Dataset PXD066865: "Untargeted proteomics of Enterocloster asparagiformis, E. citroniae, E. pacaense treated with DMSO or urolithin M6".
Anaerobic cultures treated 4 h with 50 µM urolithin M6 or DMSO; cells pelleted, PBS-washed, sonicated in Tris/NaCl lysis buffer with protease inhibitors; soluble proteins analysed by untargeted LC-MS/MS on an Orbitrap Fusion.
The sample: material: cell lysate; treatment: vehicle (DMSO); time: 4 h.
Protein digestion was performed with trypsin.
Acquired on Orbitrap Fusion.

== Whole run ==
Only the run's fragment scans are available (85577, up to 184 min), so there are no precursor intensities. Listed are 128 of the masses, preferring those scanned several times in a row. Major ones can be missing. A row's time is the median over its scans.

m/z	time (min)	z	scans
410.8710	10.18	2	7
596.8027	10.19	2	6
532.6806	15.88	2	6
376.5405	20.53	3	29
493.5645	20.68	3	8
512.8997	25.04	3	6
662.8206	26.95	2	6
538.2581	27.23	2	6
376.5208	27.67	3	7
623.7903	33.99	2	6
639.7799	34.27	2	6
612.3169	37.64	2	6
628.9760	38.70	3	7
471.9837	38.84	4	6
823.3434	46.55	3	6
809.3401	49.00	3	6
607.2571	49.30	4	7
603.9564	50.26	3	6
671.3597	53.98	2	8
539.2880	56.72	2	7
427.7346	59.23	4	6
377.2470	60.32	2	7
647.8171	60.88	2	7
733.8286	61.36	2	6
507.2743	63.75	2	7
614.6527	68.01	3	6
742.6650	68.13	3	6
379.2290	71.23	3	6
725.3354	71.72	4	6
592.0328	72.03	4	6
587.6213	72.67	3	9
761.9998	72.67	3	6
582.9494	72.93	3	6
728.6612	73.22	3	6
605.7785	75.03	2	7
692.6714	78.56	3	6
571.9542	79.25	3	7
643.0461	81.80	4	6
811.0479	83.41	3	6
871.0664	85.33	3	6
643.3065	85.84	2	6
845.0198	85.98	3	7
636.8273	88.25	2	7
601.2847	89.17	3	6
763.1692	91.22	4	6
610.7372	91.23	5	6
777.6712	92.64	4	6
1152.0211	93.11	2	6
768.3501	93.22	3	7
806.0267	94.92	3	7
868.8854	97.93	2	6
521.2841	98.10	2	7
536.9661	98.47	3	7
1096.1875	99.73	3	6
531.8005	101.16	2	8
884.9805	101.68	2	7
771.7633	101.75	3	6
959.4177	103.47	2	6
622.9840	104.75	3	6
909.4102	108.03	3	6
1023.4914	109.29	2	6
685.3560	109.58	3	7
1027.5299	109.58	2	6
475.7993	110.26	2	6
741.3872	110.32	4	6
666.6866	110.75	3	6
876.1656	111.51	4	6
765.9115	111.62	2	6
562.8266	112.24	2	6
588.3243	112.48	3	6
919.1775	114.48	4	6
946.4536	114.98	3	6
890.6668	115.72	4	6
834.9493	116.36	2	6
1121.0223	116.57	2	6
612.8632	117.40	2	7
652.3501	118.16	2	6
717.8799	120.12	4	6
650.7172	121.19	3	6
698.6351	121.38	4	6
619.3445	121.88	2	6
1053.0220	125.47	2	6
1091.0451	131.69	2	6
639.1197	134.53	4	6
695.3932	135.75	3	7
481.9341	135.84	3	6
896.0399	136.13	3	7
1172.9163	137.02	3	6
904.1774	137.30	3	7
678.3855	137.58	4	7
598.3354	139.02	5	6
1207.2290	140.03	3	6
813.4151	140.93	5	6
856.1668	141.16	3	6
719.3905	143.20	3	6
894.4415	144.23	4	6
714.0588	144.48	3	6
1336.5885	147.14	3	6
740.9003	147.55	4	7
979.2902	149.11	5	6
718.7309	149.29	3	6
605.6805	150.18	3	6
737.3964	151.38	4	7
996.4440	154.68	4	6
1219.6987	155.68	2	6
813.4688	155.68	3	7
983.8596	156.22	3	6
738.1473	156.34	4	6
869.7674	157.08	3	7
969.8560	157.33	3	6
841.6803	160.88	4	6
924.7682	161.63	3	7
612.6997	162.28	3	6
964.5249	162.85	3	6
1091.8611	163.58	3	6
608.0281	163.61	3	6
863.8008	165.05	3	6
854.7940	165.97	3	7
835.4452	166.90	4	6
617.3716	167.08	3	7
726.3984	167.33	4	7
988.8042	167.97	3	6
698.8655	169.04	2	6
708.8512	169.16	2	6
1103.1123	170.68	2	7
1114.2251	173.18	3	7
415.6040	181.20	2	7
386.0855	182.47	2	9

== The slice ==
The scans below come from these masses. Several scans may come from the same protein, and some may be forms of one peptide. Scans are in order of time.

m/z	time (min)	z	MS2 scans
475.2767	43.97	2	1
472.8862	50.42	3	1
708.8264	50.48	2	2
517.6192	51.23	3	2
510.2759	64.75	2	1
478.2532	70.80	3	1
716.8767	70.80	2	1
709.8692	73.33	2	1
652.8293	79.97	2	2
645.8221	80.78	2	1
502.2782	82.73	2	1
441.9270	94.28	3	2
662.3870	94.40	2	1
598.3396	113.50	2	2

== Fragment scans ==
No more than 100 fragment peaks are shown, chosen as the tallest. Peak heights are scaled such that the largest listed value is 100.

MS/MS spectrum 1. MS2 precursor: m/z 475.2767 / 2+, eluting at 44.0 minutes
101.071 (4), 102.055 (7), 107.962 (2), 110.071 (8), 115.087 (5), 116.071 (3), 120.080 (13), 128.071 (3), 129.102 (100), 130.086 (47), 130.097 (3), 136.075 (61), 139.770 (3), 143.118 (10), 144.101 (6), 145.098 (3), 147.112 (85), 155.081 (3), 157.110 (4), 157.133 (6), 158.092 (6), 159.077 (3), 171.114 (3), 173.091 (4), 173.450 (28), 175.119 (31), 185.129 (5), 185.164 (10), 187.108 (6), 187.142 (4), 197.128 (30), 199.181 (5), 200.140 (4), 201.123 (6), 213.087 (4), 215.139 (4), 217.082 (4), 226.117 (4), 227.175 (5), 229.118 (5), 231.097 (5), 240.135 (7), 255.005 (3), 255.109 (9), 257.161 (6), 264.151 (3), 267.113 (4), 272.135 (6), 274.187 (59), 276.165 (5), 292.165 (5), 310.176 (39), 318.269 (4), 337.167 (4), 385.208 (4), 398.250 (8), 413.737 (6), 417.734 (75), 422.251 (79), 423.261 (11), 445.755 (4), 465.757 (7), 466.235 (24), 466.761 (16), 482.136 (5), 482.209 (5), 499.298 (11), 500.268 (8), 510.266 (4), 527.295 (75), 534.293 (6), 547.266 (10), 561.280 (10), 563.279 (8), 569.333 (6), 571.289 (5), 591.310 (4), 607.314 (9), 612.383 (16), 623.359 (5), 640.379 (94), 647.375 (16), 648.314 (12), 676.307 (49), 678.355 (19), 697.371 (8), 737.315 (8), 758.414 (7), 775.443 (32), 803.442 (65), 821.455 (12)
Fragment ions: -
Candidate peptides: unknown

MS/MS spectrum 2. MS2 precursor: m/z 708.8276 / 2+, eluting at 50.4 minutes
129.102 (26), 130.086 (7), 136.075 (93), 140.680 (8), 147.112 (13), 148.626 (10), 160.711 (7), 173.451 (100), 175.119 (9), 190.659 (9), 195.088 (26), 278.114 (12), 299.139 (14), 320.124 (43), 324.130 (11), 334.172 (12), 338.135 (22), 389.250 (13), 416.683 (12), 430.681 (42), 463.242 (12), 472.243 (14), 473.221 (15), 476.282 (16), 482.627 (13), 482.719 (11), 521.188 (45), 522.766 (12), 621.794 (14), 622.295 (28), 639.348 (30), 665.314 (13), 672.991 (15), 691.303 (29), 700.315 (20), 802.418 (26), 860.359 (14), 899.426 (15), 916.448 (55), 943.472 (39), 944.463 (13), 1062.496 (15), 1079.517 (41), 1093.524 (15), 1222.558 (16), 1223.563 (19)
Fragment ions:
147.112: y1
389.250: y3
476.282: y4
639.348: y5
802.418: y6
916.448: y7
1079.517: y8
621.794: y9^2+
665.314: y10^2+
338.135: b3
129.102: y1-H2O
130.086: y1-NH3
899.426: y7-NH3
1062.496: y8-NH3
320.124: b3-H2O
700.315: precursor-NH3^2+
278.114: internal YN
136.075: imm(Y)
Candidate peptides:
* SSYYNYYSNKK	secure, 99%

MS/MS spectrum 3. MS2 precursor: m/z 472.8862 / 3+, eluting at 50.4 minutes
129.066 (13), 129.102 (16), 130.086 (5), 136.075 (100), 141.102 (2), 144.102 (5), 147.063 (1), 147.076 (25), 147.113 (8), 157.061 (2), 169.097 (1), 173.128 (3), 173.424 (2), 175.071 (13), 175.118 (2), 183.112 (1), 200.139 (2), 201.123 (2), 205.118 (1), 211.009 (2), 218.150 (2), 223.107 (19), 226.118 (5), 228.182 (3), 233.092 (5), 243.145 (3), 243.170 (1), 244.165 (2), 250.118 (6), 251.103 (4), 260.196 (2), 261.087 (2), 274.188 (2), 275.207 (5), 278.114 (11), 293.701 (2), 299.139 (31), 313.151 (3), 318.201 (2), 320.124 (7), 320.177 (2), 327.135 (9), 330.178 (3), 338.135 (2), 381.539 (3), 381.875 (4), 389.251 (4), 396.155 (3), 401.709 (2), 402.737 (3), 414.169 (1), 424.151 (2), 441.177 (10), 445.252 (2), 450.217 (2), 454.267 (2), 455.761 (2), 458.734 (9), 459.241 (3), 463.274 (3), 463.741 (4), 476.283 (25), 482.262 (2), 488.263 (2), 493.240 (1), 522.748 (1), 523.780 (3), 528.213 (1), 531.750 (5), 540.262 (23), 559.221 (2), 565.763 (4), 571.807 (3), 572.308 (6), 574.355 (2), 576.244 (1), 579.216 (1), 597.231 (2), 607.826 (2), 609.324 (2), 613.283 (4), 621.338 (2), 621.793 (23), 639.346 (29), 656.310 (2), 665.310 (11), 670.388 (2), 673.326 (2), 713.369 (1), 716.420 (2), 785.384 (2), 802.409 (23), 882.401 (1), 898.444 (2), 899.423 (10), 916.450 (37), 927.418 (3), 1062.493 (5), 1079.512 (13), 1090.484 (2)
The same neutral mass as scan 2, at another charge and at about the same time. Shared peaks include that scan's y3, y4, y5, y6, y7, y8, y9^2+ and y10^2+.
Fragment ions:
147.113: y1
275.207: y2
389.251: y3
476.283: y4
639.346: y5
320.177: y5^2+
802.409: y6
401.709: y6^2+
916.450: y7
458.734: y7^2+
1079.512: y8
540.262: y8^2+
621.793: y9^2+
665.310: y10^2+
175.071: b2
338.135: b3
129.102: y1-H2O
130.086: y1-NH3
621.338: y5-H2O
785.384: y6-NH3
898.444: y7-H2O
899.423: y7-NH3
450.217: y7-NH3^2+
1062.493: y8-NH3
531.750: y8-NH3^2+
613.283: y9-NH3^2+
656.310: y10-H2O^2+
157.061: b2-H2O
320.124: b3-H2O
597.231: b5-H2O
147.076: a2
223.107: internal SY-CO
233.092: internal SY-H2O
243.145: internal NK
250.118: internal YN-CO
251.103: internal SY
278.114: internal YN
299.139: internal YY-CO
327.135: internal YY
330.178: internal SNK
396.155: internal SYY-H2O
414.169: internal SYY
441.177: internal YYN
493.240: internal YSNK
528.213: internal SYYN
136.075: imm(Y)
Candidate peptides:
* SSYYNYYSNKK	secure, 99%

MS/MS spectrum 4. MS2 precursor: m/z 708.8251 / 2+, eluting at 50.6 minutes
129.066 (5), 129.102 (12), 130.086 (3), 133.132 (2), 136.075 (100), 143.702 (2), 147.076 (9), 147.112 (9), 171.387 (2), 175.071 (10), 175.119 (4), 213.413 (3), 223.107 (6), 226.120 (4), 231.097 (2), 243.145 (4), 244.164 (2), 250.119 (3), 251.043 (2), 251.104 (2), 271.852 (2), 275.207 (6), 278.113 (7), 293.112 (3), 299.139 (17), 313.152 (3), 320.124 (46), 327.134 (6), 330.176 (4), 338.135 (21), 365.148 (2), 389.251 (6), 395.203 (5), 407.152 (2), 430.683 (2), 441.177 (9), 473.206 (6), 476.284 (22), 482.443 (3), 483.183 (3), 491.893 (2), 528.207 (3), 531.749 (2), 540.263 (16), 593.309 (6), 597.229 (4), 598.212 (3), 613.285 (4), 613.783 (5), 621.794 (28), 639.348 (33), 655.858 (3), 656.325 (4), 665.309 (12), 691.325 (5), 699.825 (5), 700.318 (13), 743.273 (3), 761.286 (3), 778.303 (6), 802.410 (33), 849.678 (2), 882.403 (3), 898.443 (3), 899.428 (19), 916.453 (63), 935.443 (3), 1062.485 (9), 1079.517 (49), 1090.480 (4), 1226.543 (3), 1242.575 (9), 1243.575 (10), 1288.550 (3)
The same neutral mass as scan 3, at another charge and at about the same time. The peaks in common include scan 3's y4, y5, y6, y7, y8, y8^2+, y9^2+ and y10^2+.
Fragment ions:
147.112: y1
275.207: y2
389.251: y3
476.284: y4
639.348: y5
802.410: y6
916.453: y7
1079.517: y8
540.263: y8^2+
1242.575: y9
621.794: y9^2+
665.309: y10^2+
175.071: b2
338.135: b3
778.303: b6
129.102: y1-H2O
130.086: y1-NH3
898.443: y7-H2O
899.428: y7-NH3
1062.485: y8-NH3
531.749: y8-NH3^2+
613.285: y9-NH3^2+
320.124: b3-H2O
483.183: b4-H2O
597.229: b5-H2O
598.212: b5-NH3
147.076: a2
699.825: precursor-H2O^2+
700.318: precursor-NH3^2+
223.107: internal SY-CO
243.145: internal NK
250.119: internal YN-CO
251.104: internal SY
278.113: internal YN
299.139: internal YY-CO
327.134: internal YY
330.176: internal SNK
365.148: internal YSN
441.177: internal YYN
528.207: internal SYYN
136.075: imm(Y)
613.783: y9-NH3^2+ 13C
1243.575: y9 13C
Candidate peptides:
* SSYYNYYSNKK	secure, 99%

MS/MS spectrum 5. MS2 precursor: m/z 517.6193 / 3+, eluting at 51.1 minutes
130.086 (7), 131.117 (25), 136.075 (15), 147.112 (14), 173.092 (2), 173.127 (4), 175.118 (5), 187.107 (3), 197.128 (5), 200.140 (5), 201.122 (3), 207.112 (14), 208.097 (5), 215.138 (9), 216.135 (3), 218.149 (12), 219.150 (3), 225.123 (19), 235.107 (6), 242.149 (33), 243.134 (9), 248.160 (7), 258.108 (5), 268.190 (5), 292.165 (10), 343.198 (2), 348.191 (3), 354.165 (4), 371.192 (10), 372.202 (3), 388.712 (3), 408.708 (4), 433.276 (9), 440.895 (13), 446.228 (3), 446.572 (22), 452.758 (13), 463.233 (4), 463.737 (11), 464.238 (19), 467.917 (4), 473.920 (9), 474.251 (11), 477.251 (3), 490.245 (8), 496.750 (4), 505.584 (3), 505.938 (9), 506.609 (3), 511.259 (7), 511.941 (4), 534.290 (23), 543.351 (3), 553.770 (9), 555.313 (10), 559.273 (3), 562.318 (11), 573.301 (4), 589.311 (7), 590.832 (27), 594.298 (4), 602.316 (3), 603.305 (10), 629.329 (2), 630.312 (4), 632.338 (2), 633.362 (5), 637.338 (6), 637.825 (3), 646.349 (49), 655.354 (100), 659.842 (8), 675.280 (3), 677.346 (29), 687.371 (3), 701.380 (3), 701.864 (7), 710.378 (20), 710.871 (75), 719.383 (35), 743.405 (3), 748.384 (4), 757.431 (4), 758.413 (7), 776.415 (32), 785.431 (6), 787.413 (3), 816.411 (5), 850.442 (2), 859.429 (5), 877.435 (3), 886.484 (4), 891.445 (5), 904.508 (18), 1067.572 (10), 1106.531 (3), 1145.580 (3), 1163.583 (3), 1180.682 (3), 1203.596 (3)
Fragment ions:
147.112: y1
218.149: y2
433.276: y4
562.318: y5
677.346: y6
776.415: y7
388.712: y7^2+
904.508: y8
452.758: y8^2+
1067.572: y9
534.290: y9^2+
590.832: y10^2+
655.354: y11^2+
719.383: y12^2+
242.149: b2
371.192: b3
603.305: b10^2+
130.086: y1-NH3
200.140: y2-H2O
201.122: y2-NH3
646.349: y11-H2O^2+
710.378: y12-H2O^2+
710.871: y12-NH3^2+
225.123: b2-NH3
354.165: b3-NH3
629.329: b5-H2O
630.312: b5-NH3
758.413: b6-NH3
594.298: b10-H2O^2+
343.198: a3
511.941: precursor-NH3^3+
215.138: internal EL-CO
216.135: internal SK
243.134: internal EL
258.108: internal QE
292.165: internal YK
136.075: imm(Y)
219.150: y2 13C
Candidate peptides:
* LQELYKVDESKAK	secure, 99%

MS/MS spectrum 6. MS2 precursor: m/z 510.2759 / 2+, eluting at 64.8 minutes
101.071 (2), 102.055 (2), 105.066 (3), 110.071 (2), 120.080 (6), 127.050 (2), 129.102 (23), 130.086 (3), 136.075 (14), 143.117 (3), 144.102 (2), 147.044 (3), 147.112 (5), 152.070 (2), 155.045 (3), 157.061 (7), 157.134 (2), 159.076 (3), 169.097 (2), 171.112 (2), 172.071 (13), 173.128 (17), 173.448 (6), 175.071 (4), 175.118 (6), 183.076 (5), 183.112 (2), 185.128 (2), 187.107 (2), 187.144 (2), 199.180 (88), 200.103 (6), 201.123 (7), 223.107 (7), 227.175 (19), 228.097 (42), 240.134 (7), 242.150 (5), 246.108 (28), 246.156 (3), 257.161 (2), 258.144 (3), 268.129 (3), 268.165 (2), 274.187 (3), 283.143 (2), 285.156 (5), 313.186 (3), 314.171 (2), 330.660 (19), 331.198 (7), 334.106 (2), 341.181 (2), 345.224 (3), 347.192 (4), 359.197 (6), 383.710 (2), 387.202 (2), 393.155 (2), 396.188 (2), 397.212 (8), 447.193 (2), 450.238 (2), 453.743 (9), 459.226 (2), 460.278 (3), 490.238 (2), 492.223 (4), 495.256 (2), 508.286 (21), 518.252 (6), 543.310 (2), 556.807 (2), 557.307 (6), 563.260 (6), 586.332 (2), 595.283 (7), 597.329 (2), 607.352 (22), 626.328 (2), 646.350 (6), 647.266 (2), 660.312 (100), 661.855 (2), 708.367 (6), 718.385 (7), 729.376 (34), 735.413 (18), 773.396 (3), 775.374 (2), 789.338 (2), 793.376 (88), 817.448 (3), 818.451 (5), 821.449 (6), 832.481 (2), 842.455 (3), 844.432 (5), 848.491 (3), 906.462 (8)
Fragment ions:
147.112: y1
347.192: y3
460.278: y4
793.376: y7
906.462: y8
227.175: b2
129.102: y1-H2O
130.086: y1-NH3
258.144: y2-H2O
543.310: y5-CH4SO
729.376: y7-CH4SO
775.374: y7-H2O
199.180: a2
314.171: internal LAE
334.106: internal GEM[+15.9949]
447.193: internal IGEM[+15.9949]
102.055: imm(E)
Candidate peptides:
* LIGEM[+15.9949]LAEK	probable, 95%
Likely interfering peptide: AQIIAEYGR/2 at m/z 510.78, with y1 175.118, b2 200.103, b3 313.186, y5 595.283, y6 708.367, y7 821.449

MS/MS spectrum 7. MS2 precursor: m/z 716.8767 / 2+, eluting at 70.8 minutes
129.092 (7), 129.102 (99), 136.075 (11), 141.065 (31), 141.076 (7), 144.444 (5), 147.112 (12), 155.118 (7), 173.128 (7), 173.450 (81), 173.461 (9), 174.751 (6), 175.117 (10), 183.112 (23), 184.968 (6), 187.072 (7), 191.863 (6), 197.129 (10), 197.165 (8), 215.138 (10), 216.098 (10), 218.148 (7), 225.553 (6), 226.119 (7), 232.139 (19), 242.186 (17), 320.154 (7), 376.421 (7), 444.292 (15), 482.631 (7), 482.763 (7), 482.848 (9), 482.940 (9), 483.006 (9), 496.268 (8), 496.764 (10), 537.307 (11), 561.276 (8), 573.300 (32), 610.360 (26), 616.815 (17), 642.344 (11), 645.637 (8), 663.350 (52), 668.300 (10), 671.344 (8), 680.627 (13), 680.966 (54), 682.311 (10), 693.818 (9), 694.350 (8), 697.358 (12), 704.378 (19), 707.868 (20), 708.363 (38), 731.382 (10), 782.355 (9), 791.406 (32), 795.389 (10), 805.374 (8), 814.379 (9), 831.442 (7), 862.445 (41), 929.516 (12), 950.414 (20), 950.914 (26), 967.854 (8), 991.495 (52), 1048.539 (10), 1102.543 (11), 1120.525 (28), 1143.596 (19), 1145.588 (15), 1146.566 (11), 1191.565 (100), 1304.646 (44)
Fragment ions:
175.117: y1
232.139: y2
444.292: y4
704.378: y6
791.406: y7
862.445: y8
991.495: y9
1120.525: y10
1191.565: y11
1304.646: y12
242.186: b2
642.344: b6
1102.543: b10
707.868: precursor-H2O^2+
708.363: precursor-NH3^2+
Candidate peptides:
* KLAEEASC[+58.0055]VIVGR	probable, 90%

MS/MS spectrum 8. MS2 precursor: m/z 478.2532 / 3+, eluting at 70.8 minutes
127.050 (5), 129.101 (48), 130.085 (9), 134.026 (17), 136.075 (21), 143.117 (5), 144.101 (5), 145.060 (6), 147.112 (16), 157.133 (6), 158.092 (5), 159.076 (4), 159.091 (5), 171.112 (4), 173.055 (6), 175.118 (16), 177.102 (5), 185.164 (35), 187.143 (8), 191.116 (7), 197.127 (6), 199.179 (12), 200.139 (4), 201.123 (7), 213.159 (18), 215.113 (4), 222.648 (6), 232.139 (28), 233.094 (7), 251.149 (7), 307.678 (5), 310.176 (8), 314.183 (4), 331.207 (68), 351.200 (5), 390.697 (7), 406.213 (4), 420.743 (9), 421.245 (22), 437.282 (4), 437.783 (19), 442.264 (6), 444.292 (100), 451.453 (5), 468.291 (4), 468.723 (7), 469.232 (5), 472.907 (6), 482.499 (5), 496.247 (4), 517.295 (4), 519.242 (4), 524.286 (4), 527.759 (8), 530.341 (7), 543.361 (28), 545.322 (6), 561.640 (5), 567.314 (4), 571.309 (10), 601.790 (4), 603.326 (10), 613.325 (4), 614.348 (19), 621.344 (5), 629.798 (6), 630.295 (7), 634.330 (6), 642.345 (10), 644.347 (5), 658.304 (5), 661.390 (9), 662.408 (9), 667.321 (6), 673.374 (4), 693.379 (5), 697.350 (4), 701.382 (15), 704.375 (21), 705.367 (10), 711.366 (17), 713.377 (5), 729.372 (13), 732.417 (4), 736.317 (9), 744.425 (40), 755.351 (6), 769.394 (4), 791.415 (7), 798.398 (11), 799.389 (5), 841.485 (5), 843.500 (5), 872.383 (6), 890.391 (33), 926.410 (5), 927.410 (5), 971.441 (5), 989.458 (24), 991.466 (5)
The same neutral mass as scan 7, at another charge and at about the same time. Recurring here: that scan's b6, y1, y2, y4, y6 and y7.
Fragment ions:
175.118: y1
232.139: y2
331.207: y3
444.292: y4
222.648: y4^2+
543.361: y5
704.375: y6
791.415: y7
496.247: y9^2+
442.264: b4
571.309: b5
642.345: b6
729.372: b7
890.391: b8
989.458: b9
158.092: y1-NH3
215.113: y2-NH3
314.183: y3-NH3
711.366: b7-H2O
872.383: b8-H2O
971.441: b9-H2O
614.348: a6
701.382: a7
Candidate peptides:
* KLAEEASC[+58.0055]VIVGR	probable, 90%

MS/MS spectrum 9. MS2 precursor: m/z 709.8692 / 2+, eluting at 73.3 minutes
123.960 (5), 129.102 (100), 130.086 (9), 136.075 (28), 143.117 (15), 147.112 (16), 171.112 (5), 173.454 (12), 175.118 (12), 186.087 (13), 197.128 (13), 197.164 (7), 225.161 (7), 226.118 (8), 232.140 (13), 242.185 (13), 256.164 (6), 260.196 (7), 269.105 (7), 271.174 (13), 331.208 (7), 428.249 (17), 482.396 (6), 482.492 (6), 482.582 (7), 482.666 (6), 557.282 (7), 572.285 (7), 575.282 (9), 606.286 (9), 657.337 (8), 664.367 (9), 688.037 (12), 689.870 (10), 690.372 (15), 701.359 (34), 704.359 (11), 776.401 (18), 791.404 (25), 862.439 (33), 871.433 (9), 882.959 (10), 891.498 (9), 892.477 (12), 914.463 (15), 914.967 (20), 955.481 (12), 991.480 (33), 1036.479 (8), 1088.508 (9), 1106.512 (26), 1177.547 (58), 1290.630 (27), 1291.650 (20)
Fragment ions:
175.118: y1
232.140: y2
331.208: y3
791.404: y7
862.439: y8
991.480: y9
1106.512: y10
1177.547: y11
1290.630: y12
242.185: b2
428.249: b4
557.282: b5
1088.508: b10
225.161: b2-NH3
701.359: precursor-NH3^2+
Candidate peptides:
* KLADEASC[+58.0055]VIVGR	probable, 90%

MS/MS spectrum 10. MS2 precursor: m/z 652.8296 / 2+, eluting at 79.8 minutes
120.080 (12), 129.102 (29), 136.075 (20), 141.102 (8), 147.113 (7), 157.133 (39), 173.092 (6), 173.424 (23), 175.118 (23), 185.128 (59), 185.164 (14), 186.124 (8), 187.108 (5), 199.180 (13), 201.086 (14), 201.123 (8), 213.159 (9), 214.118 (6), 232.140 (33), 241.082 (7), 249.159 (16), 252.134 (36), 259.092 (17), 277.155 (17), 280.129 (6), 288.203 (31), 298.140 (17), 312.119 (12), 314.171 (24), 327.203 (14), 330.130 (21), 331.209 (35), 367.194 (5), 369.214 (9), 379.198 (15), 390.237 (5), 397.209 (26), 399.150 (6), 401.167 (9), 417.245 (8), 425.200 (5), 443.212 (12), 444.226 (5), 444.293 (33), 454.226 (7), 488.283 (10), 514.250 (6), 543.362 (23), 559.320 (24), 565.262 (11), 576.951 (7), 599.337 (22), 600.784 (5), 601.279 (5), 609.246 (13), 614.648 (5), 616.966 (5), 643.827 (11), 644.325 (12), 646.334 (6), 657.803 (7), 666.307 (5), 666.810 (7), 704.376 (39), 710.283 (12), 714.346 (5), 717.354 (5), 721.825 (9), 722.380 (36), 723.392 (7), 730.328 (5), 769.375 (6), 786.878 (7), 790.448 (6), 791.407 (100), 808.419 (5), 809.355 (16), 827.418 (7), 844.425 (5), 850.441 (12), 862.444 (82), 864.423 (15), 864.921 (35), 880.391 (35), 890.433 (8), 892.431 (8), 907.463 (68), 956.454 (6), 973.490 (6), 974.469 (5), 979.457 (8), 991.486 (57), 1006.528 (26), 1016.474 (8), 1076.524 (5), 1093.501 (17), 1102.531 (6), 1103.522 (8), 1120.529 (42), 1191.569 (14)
Compared with scan 8, this peptide measures about 128.09 Da lighter. Shared peaks include that scan's y1, y2, y3, y4, y5, y6 and y7. Shifted by that mass: that scan's b4 to 314.171 (b3 here), b5 to 443.212 (b4 here), b6 to 514.250 (b5 here), b7 to 601.279 (b6 here).
Fragment ions:
175.118: y1
232.140: y2
331.209: y3
444.293: y4
543.362: y5
704.376: y6
791.407: y7
862.444: y8
991.486: y9
1120.529: y10
1191.569: y11
185.128: b2
314.171: b3
443.212: b4
514.250: b5
601.279: b6
425.200: b4-H2O
157.133: a2
643.827: precursor-H2O^2+
173.092: internal AE-CO
185.164: internal VI-CO
201.086: internal AE
213.159: internal VI
241.082: internal EE-H2O
259.092: internal EE
312.119: internal AEE-H2O
330.130: internal AEE
401.167: internal AEEA
644.325: precursor-H2O^2+ 13C
Candidate peptides:
* LAEEASC[+58.0055]VIVGR	probable, 90%

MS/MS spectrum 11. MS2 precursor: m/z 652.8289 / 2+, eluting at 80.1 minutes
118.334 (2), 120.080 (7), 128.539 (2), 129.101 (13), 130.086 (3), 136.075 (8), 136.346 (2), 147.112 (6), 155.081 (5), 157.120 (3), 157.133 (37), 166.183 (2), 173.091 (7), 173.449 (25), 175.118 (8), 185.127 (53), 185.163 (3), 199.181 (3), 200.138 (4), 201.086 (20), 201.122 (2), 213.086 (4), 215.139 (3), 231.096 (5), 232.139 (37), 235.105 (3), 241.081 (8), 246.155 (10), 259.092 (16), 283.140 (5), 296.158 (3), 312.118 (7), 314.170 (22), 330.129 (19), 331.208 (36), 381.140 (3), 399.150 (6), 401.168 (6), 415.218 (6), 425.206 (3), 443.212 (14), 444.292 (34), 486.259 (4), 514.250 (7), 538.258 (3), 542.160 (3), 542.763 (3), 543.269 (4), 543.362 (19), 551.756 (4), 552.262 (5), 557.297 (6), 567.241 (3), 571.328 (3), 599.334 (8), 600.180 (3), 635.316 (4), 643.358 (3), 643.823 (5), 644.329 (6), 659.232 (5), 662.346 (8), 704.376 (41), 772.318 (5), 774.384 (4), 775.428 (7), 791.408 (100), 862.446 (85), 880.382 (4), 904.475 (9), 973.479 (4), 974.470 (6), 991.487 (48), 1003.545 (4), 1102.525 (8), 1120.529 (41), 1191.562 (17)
The same precursor as scan 10 and at about the same time. The peaks in common include scan 10's y4, y5, y6, y7, y8, y9, y10 and y11.
Fragment ions:
175.118: y1
232.139: y2
331.208: y3
444.292: y4
543.362: y5
704.376: y6
791.408: y7
862.446: y8
991.487: y9
1120.529: y10
1191.562: y11
185.127: b2
314.170: b3
443.212: b4
514.250: b5
774.384: y7-NH3
973.479: y9-H2O
974.470: y9-NH3
1102.525: y10-H2O
551.756: y10-H2O^2+
296.158: b3-H2O
425.206: b4-H2O
157.133: a2
415.218: a4
643.823: precursor-H2O^2+
201.086: internal AE
231.096: internal EE-CO
241.081: internal EE-H2O
259.092: internal EE
312.118: internal AEE-H2O
330.129: internal AEE
401.168: internal AEEA
552.262: y10-H2O^2+ 13C
644.329: precursor-H2O^2+ 13C
Candidate peptides:
* LAEEASC[+58.0055]VIVGR	probable, 90%
Likely interfering peptide: ATQVELSLTDAR/2 at m/z 652.35, with b2 173.091, y2 246.155, y6 662.346, y7 775.428, y8 904.475, y9 1003.545

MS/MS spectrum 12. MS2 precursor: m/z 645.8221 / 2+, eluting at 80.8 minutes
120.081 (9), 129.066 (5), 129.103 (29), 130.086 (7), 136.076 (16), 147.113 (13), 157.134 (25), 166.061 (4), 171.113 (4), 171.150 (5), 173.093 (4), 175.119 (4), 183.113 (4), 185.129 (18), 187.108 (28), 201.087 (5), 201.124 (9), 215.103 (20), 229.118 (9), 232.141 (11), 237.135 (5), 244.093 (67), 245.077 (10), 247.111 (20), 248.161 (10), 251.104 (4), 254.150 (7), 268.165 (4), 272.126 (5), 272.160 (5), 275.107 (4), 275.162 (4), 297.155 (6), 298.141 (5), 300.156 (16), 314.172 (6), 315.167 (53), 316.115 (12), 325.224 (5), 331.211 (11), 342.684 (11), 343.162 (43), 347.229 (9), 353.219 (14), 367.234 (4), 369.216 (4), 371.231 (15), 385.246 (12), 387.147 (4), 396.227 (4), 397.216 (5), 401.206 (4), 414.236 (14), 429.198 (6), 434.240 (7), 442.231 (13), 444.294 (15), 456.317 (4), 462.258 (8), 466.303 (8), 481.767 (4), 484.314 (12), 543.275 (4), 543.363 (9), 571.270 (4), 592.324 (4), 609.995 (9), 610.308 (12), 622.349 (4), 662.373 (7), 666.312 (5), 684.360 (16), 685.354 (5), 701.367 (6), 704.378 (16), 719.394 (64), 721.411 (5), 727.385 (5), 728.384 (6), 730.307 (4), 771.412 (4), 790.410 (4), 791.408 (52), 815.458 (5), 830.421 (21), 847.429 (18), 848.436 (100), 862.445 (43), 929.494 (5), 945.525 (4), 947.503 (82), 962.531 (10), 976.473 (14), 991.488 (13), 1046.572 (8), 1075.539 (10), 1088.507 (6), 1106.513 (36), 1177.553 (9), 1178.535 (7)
Against scan 9, the neutral mass is about 128.09 Da lighter. The peaks in common include that scan's y1, y2, y3, y7, y8, y9, y10 and y11. Moved by the same mass: that scan's b4 to 300.156 (b3 here), b5 to 429.198 (b4 here).
Fragment ions:
175.119: y1
232.141: y2
331.211: y3
444.294: y4
543.363: y5
704.378: y6
791.408: y7
862.445: y8
991.488: y9
1106.513: y10
1177.553: y11
185.129: b2
300.156: b3
429.198: b4
1088.507: y10-H2O
157.134: a2
272.160: a3
401.206: a4
316.115: internal ADE
Candidate peptides:
* LADEASC[+58.0055]VIVGR	probable, 90%
Likely interfering peptide: AGDVVEGTVDSLK/2 at m/z 645.33, with b2 129.066, y1 147.113, b3 244.093, b4 343.162, y3 347.229, b5 442.231, y4 462.258, b6 571.270, y6 662.373, y7 719.394, y8 848.436, y9 947.503, y10 1046.572

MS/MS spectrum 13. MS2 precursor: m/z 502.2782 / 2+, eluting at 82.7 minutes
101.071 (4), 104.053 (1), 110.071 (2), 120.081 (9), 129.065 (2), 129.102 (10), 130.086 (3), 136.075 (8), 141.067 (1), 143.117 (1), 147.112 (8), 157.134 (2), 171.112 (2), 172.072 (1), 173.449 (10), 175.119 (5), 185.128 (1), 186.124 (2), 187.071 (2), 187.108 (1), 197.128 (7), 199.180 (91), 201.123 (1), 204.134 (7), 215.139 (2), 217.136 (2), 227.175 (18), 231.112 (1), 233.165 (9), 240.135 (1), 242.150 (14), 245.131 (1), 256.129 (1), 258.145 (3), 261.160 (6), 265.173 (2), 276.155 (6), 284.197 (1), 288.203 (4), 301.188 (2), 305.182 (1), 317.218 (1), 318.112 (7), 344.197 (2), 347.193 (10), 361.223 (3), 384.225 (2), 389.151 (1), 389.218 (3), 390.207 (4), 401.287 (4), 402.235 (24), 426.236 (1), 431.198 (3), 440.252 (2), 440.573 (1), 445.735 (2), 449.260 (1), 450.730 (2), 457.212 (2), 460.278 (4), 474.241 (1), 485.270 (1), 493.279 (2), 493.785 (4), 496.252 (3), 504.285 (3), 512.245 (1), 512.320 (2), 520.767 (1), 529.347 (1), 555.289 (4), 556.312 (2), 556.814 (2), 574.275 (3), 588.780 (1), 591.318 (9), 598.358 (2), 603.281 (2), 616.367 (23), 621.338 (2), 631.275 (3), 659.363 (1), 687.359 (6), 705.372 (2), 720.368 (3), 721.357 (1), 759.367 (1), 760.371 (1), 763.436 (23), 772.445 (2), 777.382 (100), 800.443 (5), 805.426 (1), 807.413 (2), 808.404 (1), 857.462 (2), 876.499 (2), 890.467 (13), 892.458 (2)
Compared with scan 6, this peptide measures about 16.00 Da lighter. Shared peaks include that scan's b2, y1, y3 and y4. Shifted by that mass: scan 6's y7 to 777.382, y8 to 890.467.
Fragment ions:
147.112: y1
276.155: y2
347.193: y3
460.278: y4
591.318: y5
720.368: y6
777.382: y7
890.467: y8
445.735: y8^2+
227.175: b2
284.197: b3
129.102: y1-H2O
130.086: y1-NH3
258.145: y2-H2O
759.367: y7-H2O
199.180: a2
493.279: precursor-H2O^2+
143.117: internal IG-CO
157.134: internal LA-CO
171.112: internal IG
185.128: internal LA
187.071: internal GE
217.136: internal ML-CO
245.131: internal ML
318.112: internal GEM
431.198: internal IGEM
104.053: imm(M)
Candidate peptides:
* LIGEMLAEK	secure, 99%
Likely interfering peptide: GALFITPGTK/2 at m/z 502.79, with b2 129.065, b3 242.150, y3 305.182, b4 389.218, y4 402.235, y6 616.367, y7 763.436

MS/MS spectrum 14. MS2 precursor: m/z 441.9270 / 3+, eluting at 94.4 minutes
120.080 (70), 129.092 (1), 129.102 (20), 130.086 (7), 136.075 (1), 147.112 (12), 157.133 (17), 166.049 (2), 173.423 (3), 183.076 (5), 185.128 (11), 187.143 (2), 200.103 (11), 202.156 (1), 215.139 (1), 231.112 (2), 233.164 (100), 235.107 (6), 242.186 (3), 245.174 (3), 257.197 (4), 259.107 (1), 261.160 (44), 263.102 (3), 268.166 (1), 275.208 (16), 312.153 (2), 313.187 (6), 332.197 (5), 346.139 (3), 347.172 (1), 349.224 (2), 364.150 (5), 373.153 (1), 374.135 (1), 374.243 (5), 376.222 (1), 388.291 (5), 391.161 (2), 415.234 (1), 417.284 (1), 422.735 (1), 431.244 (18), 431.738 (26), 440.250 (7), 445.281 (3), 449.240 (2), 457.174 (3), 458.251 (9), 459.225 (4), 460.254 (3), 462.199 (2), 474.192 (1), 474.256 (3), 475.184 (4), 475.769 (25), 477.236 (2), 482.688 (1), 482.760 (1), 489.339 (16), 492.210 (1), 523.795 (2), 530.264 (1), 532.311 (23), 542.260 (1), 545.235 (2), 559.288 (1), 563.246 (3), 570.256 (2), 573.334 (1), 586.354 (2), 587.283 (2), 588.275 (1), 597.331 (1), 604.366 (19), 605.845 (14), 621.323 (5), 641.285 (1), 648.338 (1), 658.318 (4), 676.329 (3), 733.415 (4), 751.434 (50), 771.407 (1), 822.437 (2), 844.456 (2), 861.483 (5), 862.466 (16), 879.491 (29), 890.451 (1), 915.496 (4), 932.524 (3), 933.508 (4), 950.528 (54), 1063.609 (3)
Fragment ions:
147.112: y1
275.208: y2
388.291: y3
489.339: y4
245.174: y4^2+
604.366: y5
751.434: y6
376.222: y6^2+
879.491: y7
440.250: y7^2+
950.528: y8
475.769: y8^2+
1063.609: y9
532.311: y9^2+
605.845: y10^2+
261.160: b2
374.243: b3
445.281: b4
573.334: b5
129.102: y1-H2O
130.086: y1-NH3
257.197: y2-H2O
586.354: y5-H2O
861.483: y7-H2O
862.466: y7-NH3
431.244: y7-H2O^2+
431.738: y7-NH3^2+
932.524: y8-H2O
933.508: y8-NH3
523.795: y9-NH3^2+
597.331: y10-NH3^2+
233.164: a2
417.284: a4
157.133: internal LA-CO
185.128: internal LA
187.143: internal TI-CO
200.103: internal AQ
215.139: internal TI
235.107: internal FD-CO
242.186: internal IK
263.102: internal FD
313.187: internal LAQ
332.197: internal FLA
346.139: internal FDT-H2O
347.172: internal AQF
364.150: internal FDT
391.161: internal QFD
460.254: internal FLAQ
462.199: internal AQFD
477.236: internal FDTI
492.210: internal QFDT
120.080: imm(F)
Candidate peptides:
* IFLAQFDTIKK	secure, 99%

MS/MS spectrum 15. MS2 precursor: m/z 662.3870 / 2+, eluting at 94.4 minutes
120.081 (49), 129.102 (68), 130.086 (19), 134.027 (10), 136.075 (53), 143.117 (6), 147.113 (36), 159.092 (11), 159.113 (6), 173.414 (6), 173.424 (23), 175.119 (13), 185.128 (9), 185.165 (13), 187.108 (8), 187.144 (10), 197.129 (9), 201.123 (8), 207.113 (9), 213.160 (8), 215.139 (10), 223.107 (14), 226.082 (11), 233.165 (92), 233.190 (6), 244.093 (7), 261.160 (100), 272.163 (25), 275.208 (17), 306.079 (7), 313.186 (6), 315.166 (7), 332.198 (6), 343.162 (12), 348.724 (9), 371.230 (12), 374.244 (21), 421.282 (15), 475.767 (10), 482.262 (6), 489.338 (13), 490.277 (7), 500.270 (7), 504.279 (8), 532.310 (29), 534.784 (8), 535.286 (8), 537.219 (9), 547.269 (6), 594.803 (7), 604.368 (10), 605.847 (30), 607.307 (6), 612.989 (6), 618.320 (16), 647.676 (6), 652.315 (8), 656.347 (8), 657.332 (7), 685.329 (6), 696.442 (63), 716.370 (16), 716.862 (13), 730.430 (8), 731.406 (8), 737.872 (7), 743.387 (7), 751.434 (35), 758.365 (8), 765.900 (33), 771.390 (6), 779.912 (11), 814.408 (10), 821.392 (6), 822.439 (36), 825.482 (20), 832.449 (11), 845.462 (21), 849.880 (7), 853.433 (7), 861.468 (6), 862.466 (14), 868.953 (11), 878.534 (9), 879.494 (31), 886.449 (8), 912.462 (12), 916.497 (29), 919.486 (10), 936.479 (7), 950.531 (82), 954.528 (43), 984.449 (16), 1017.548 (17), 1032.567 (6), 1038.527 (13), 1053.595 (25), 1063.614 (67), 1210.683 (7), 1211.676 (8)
The same neutral mass as scan 14, at another charge and at about the same time. Shared peaks include that scan's y5, y6, y7, y8, y8^2+, y9, y9^2+ and y10^2+.
Fragment ions:
147.113: y1
275.208: y2
489.338: y4
604.368: y5
751.434: y6
879.494: y7
950.531: y8
475.767: y8^2+
1063.614: y9
532.310: y9^2+
1210.683: y10
605.847: y10^2+
261.160: b2
374.244: b3
936.479: b8
129.102: y1-H2O
130.086: y1-NH3
862.466: y7-NH3
233.165: a2
313.186: internal LAQ
332.198: internal FLA
120.081: imm(F)
1211.676: y10 13C
Candidate peptides:
* IFLAQFDTIKK	secure, 99%
Likely interfering peptide: SAIVEEPPITLR/2 at m/z 662.88, with y1 175.119, b4 371.230, b5 500.270, y6 696.442, y7 825.482, y8 954.528, y9 1053.595

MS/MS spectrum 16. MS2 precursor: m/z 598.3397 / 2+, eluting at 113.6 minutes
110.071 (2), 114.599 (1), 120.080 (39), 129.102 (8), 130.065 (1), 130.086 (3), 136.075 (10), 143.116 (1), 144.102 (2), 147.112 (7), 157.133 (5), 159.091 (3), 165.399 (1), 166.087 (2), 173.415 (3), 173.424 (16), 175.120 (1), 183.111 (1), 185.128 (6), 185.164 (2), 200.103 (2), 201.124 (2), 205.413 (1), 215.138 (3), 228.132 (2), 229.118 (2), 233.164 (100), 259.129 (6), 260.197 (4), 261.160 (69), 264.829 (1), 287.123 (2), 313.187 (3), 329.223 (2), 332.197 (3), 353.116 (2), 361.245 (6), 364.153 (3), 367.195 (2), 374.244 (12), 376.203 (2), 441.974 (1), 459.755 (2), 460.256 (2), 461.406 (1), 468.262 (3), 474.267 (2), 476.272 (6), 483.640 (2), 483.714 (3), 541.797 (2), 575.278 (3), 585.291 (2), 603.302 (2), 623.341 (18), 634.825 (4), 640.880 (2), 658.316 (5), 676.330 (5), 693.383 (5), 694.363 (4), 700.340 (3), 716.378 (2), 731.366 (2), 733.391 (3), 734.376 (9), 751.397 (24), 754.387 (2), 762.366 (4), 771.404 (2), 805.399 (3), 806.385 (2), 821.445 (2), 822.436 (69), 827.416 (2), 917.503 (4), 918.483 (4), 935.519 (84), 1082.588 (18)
Relative to scan 14, the neutral mass is about 128.09 Da lighter. Recurring here: that scan's b2, b3 and y1. Shifted by that mass: that scan's y3 to 260.197 (y2 here), y4 to 361.245 (y3 here), y5 to 476.272 (y4 here), y6 to 623.341 (y5 here), y7 to 751.397 (y6 here).
Fragment ions:
147.112: y1
260.197: y2
361.245: y3
476.272: y4
623.341: y5
751.397: y6
376.203: y6^2+
822.436: y7
935.519: y8
468.262: y8^2+
1082.588: y9
541.797: y9^2+
261.160: b2
374.244: b3
129.102: y1-H2O
130.086: y1-NH3
733.391: y6-H2O
734.376: y6-NH3
367.195: y6-H2O^2+
917.503: y8-H2O
459.755: y8-NH3^2+
233.164: a2
157.133: internal LA-CO
185.128: internal LA
200.103: internal AQ
215.138: internal TI
313.187: internal LAQ
332.197: internal FLA
364.153: internal FDT
460.256: internal FLAQ
120.080: imm(F)
Candidate peptides:
* IFLAQFDTIK	secure, 99%

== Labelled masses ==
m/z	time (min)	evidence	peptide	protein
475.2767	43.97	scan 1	unknown	-
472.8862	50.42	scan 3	SSYYNYYSNKK	a variant or close relative of Cytidylate kinase-like family protein (A0ABV1D4T7)
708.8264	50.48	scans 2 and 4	SSYYNYYSNKK	a variant or close relative of Cytidylate kinase-like family protein (A0ABV1D4T7)
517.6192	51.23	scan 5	LQELYKVDESKAK	Cytidylate kinase-like family protein (A0ABV1D4T7)
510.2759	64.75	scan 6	LIGEM[+15.9949]LAEK	Cytidylate kinase-like family protein (A0ABV1D4T7)
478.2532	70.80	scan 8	KLAEEASC[+58.0055]VIVGR	a variant or close relative of Cytidylate kinase-like family protein (A0ABV1D4T7)
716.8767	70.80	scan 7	KLAEEASC[+58.0055]VIVGR	a variant or close relative of Cytidylate kinase-like family protein (A0ABV1D4T7)
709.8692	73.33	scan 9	KLADEASC[+58.0055]VIVGR	Cytidylate kinase-like family protein (A0ABV1D4T7)
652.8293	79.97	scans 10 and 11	LAEEASC[+58.0055]VIVGR	a variant or close relative of Cytidylate kinase-like family protein (A0ABV1D4T7)
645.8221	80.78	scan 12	LADEASC[+58.0055]VIVGR	Cytidylate kinase-like family protein (A0ABV1D4T7)
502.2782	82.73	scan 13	LIGEMLAEK	Cytidylate kinase-like family protein (A0ABV1D4T7)
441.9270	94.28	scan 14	IFLAQFDTIKK	Cytidylate kinase-like family protein (A0ABV1D4T7)
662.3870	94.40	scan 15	IFLAQFDTIKK	Cytidylate kinase-like family protein (A0ABV1D4T7)
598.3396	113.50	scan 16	IFLAQFDTIK	Cytidylate kinase-like family protein (A0ABV1D4T7)

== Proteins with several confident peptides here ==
- Scans 2, 3, 4, 5, 6, 7, 8, 9, 10, 11, 12, 13, 14, 15 and 16: 9 peptides of Cytidylate kinase-like family protein (WMQ36_10610, A0ABV1D4T7, Enterocloster hominis) or of its close relatives.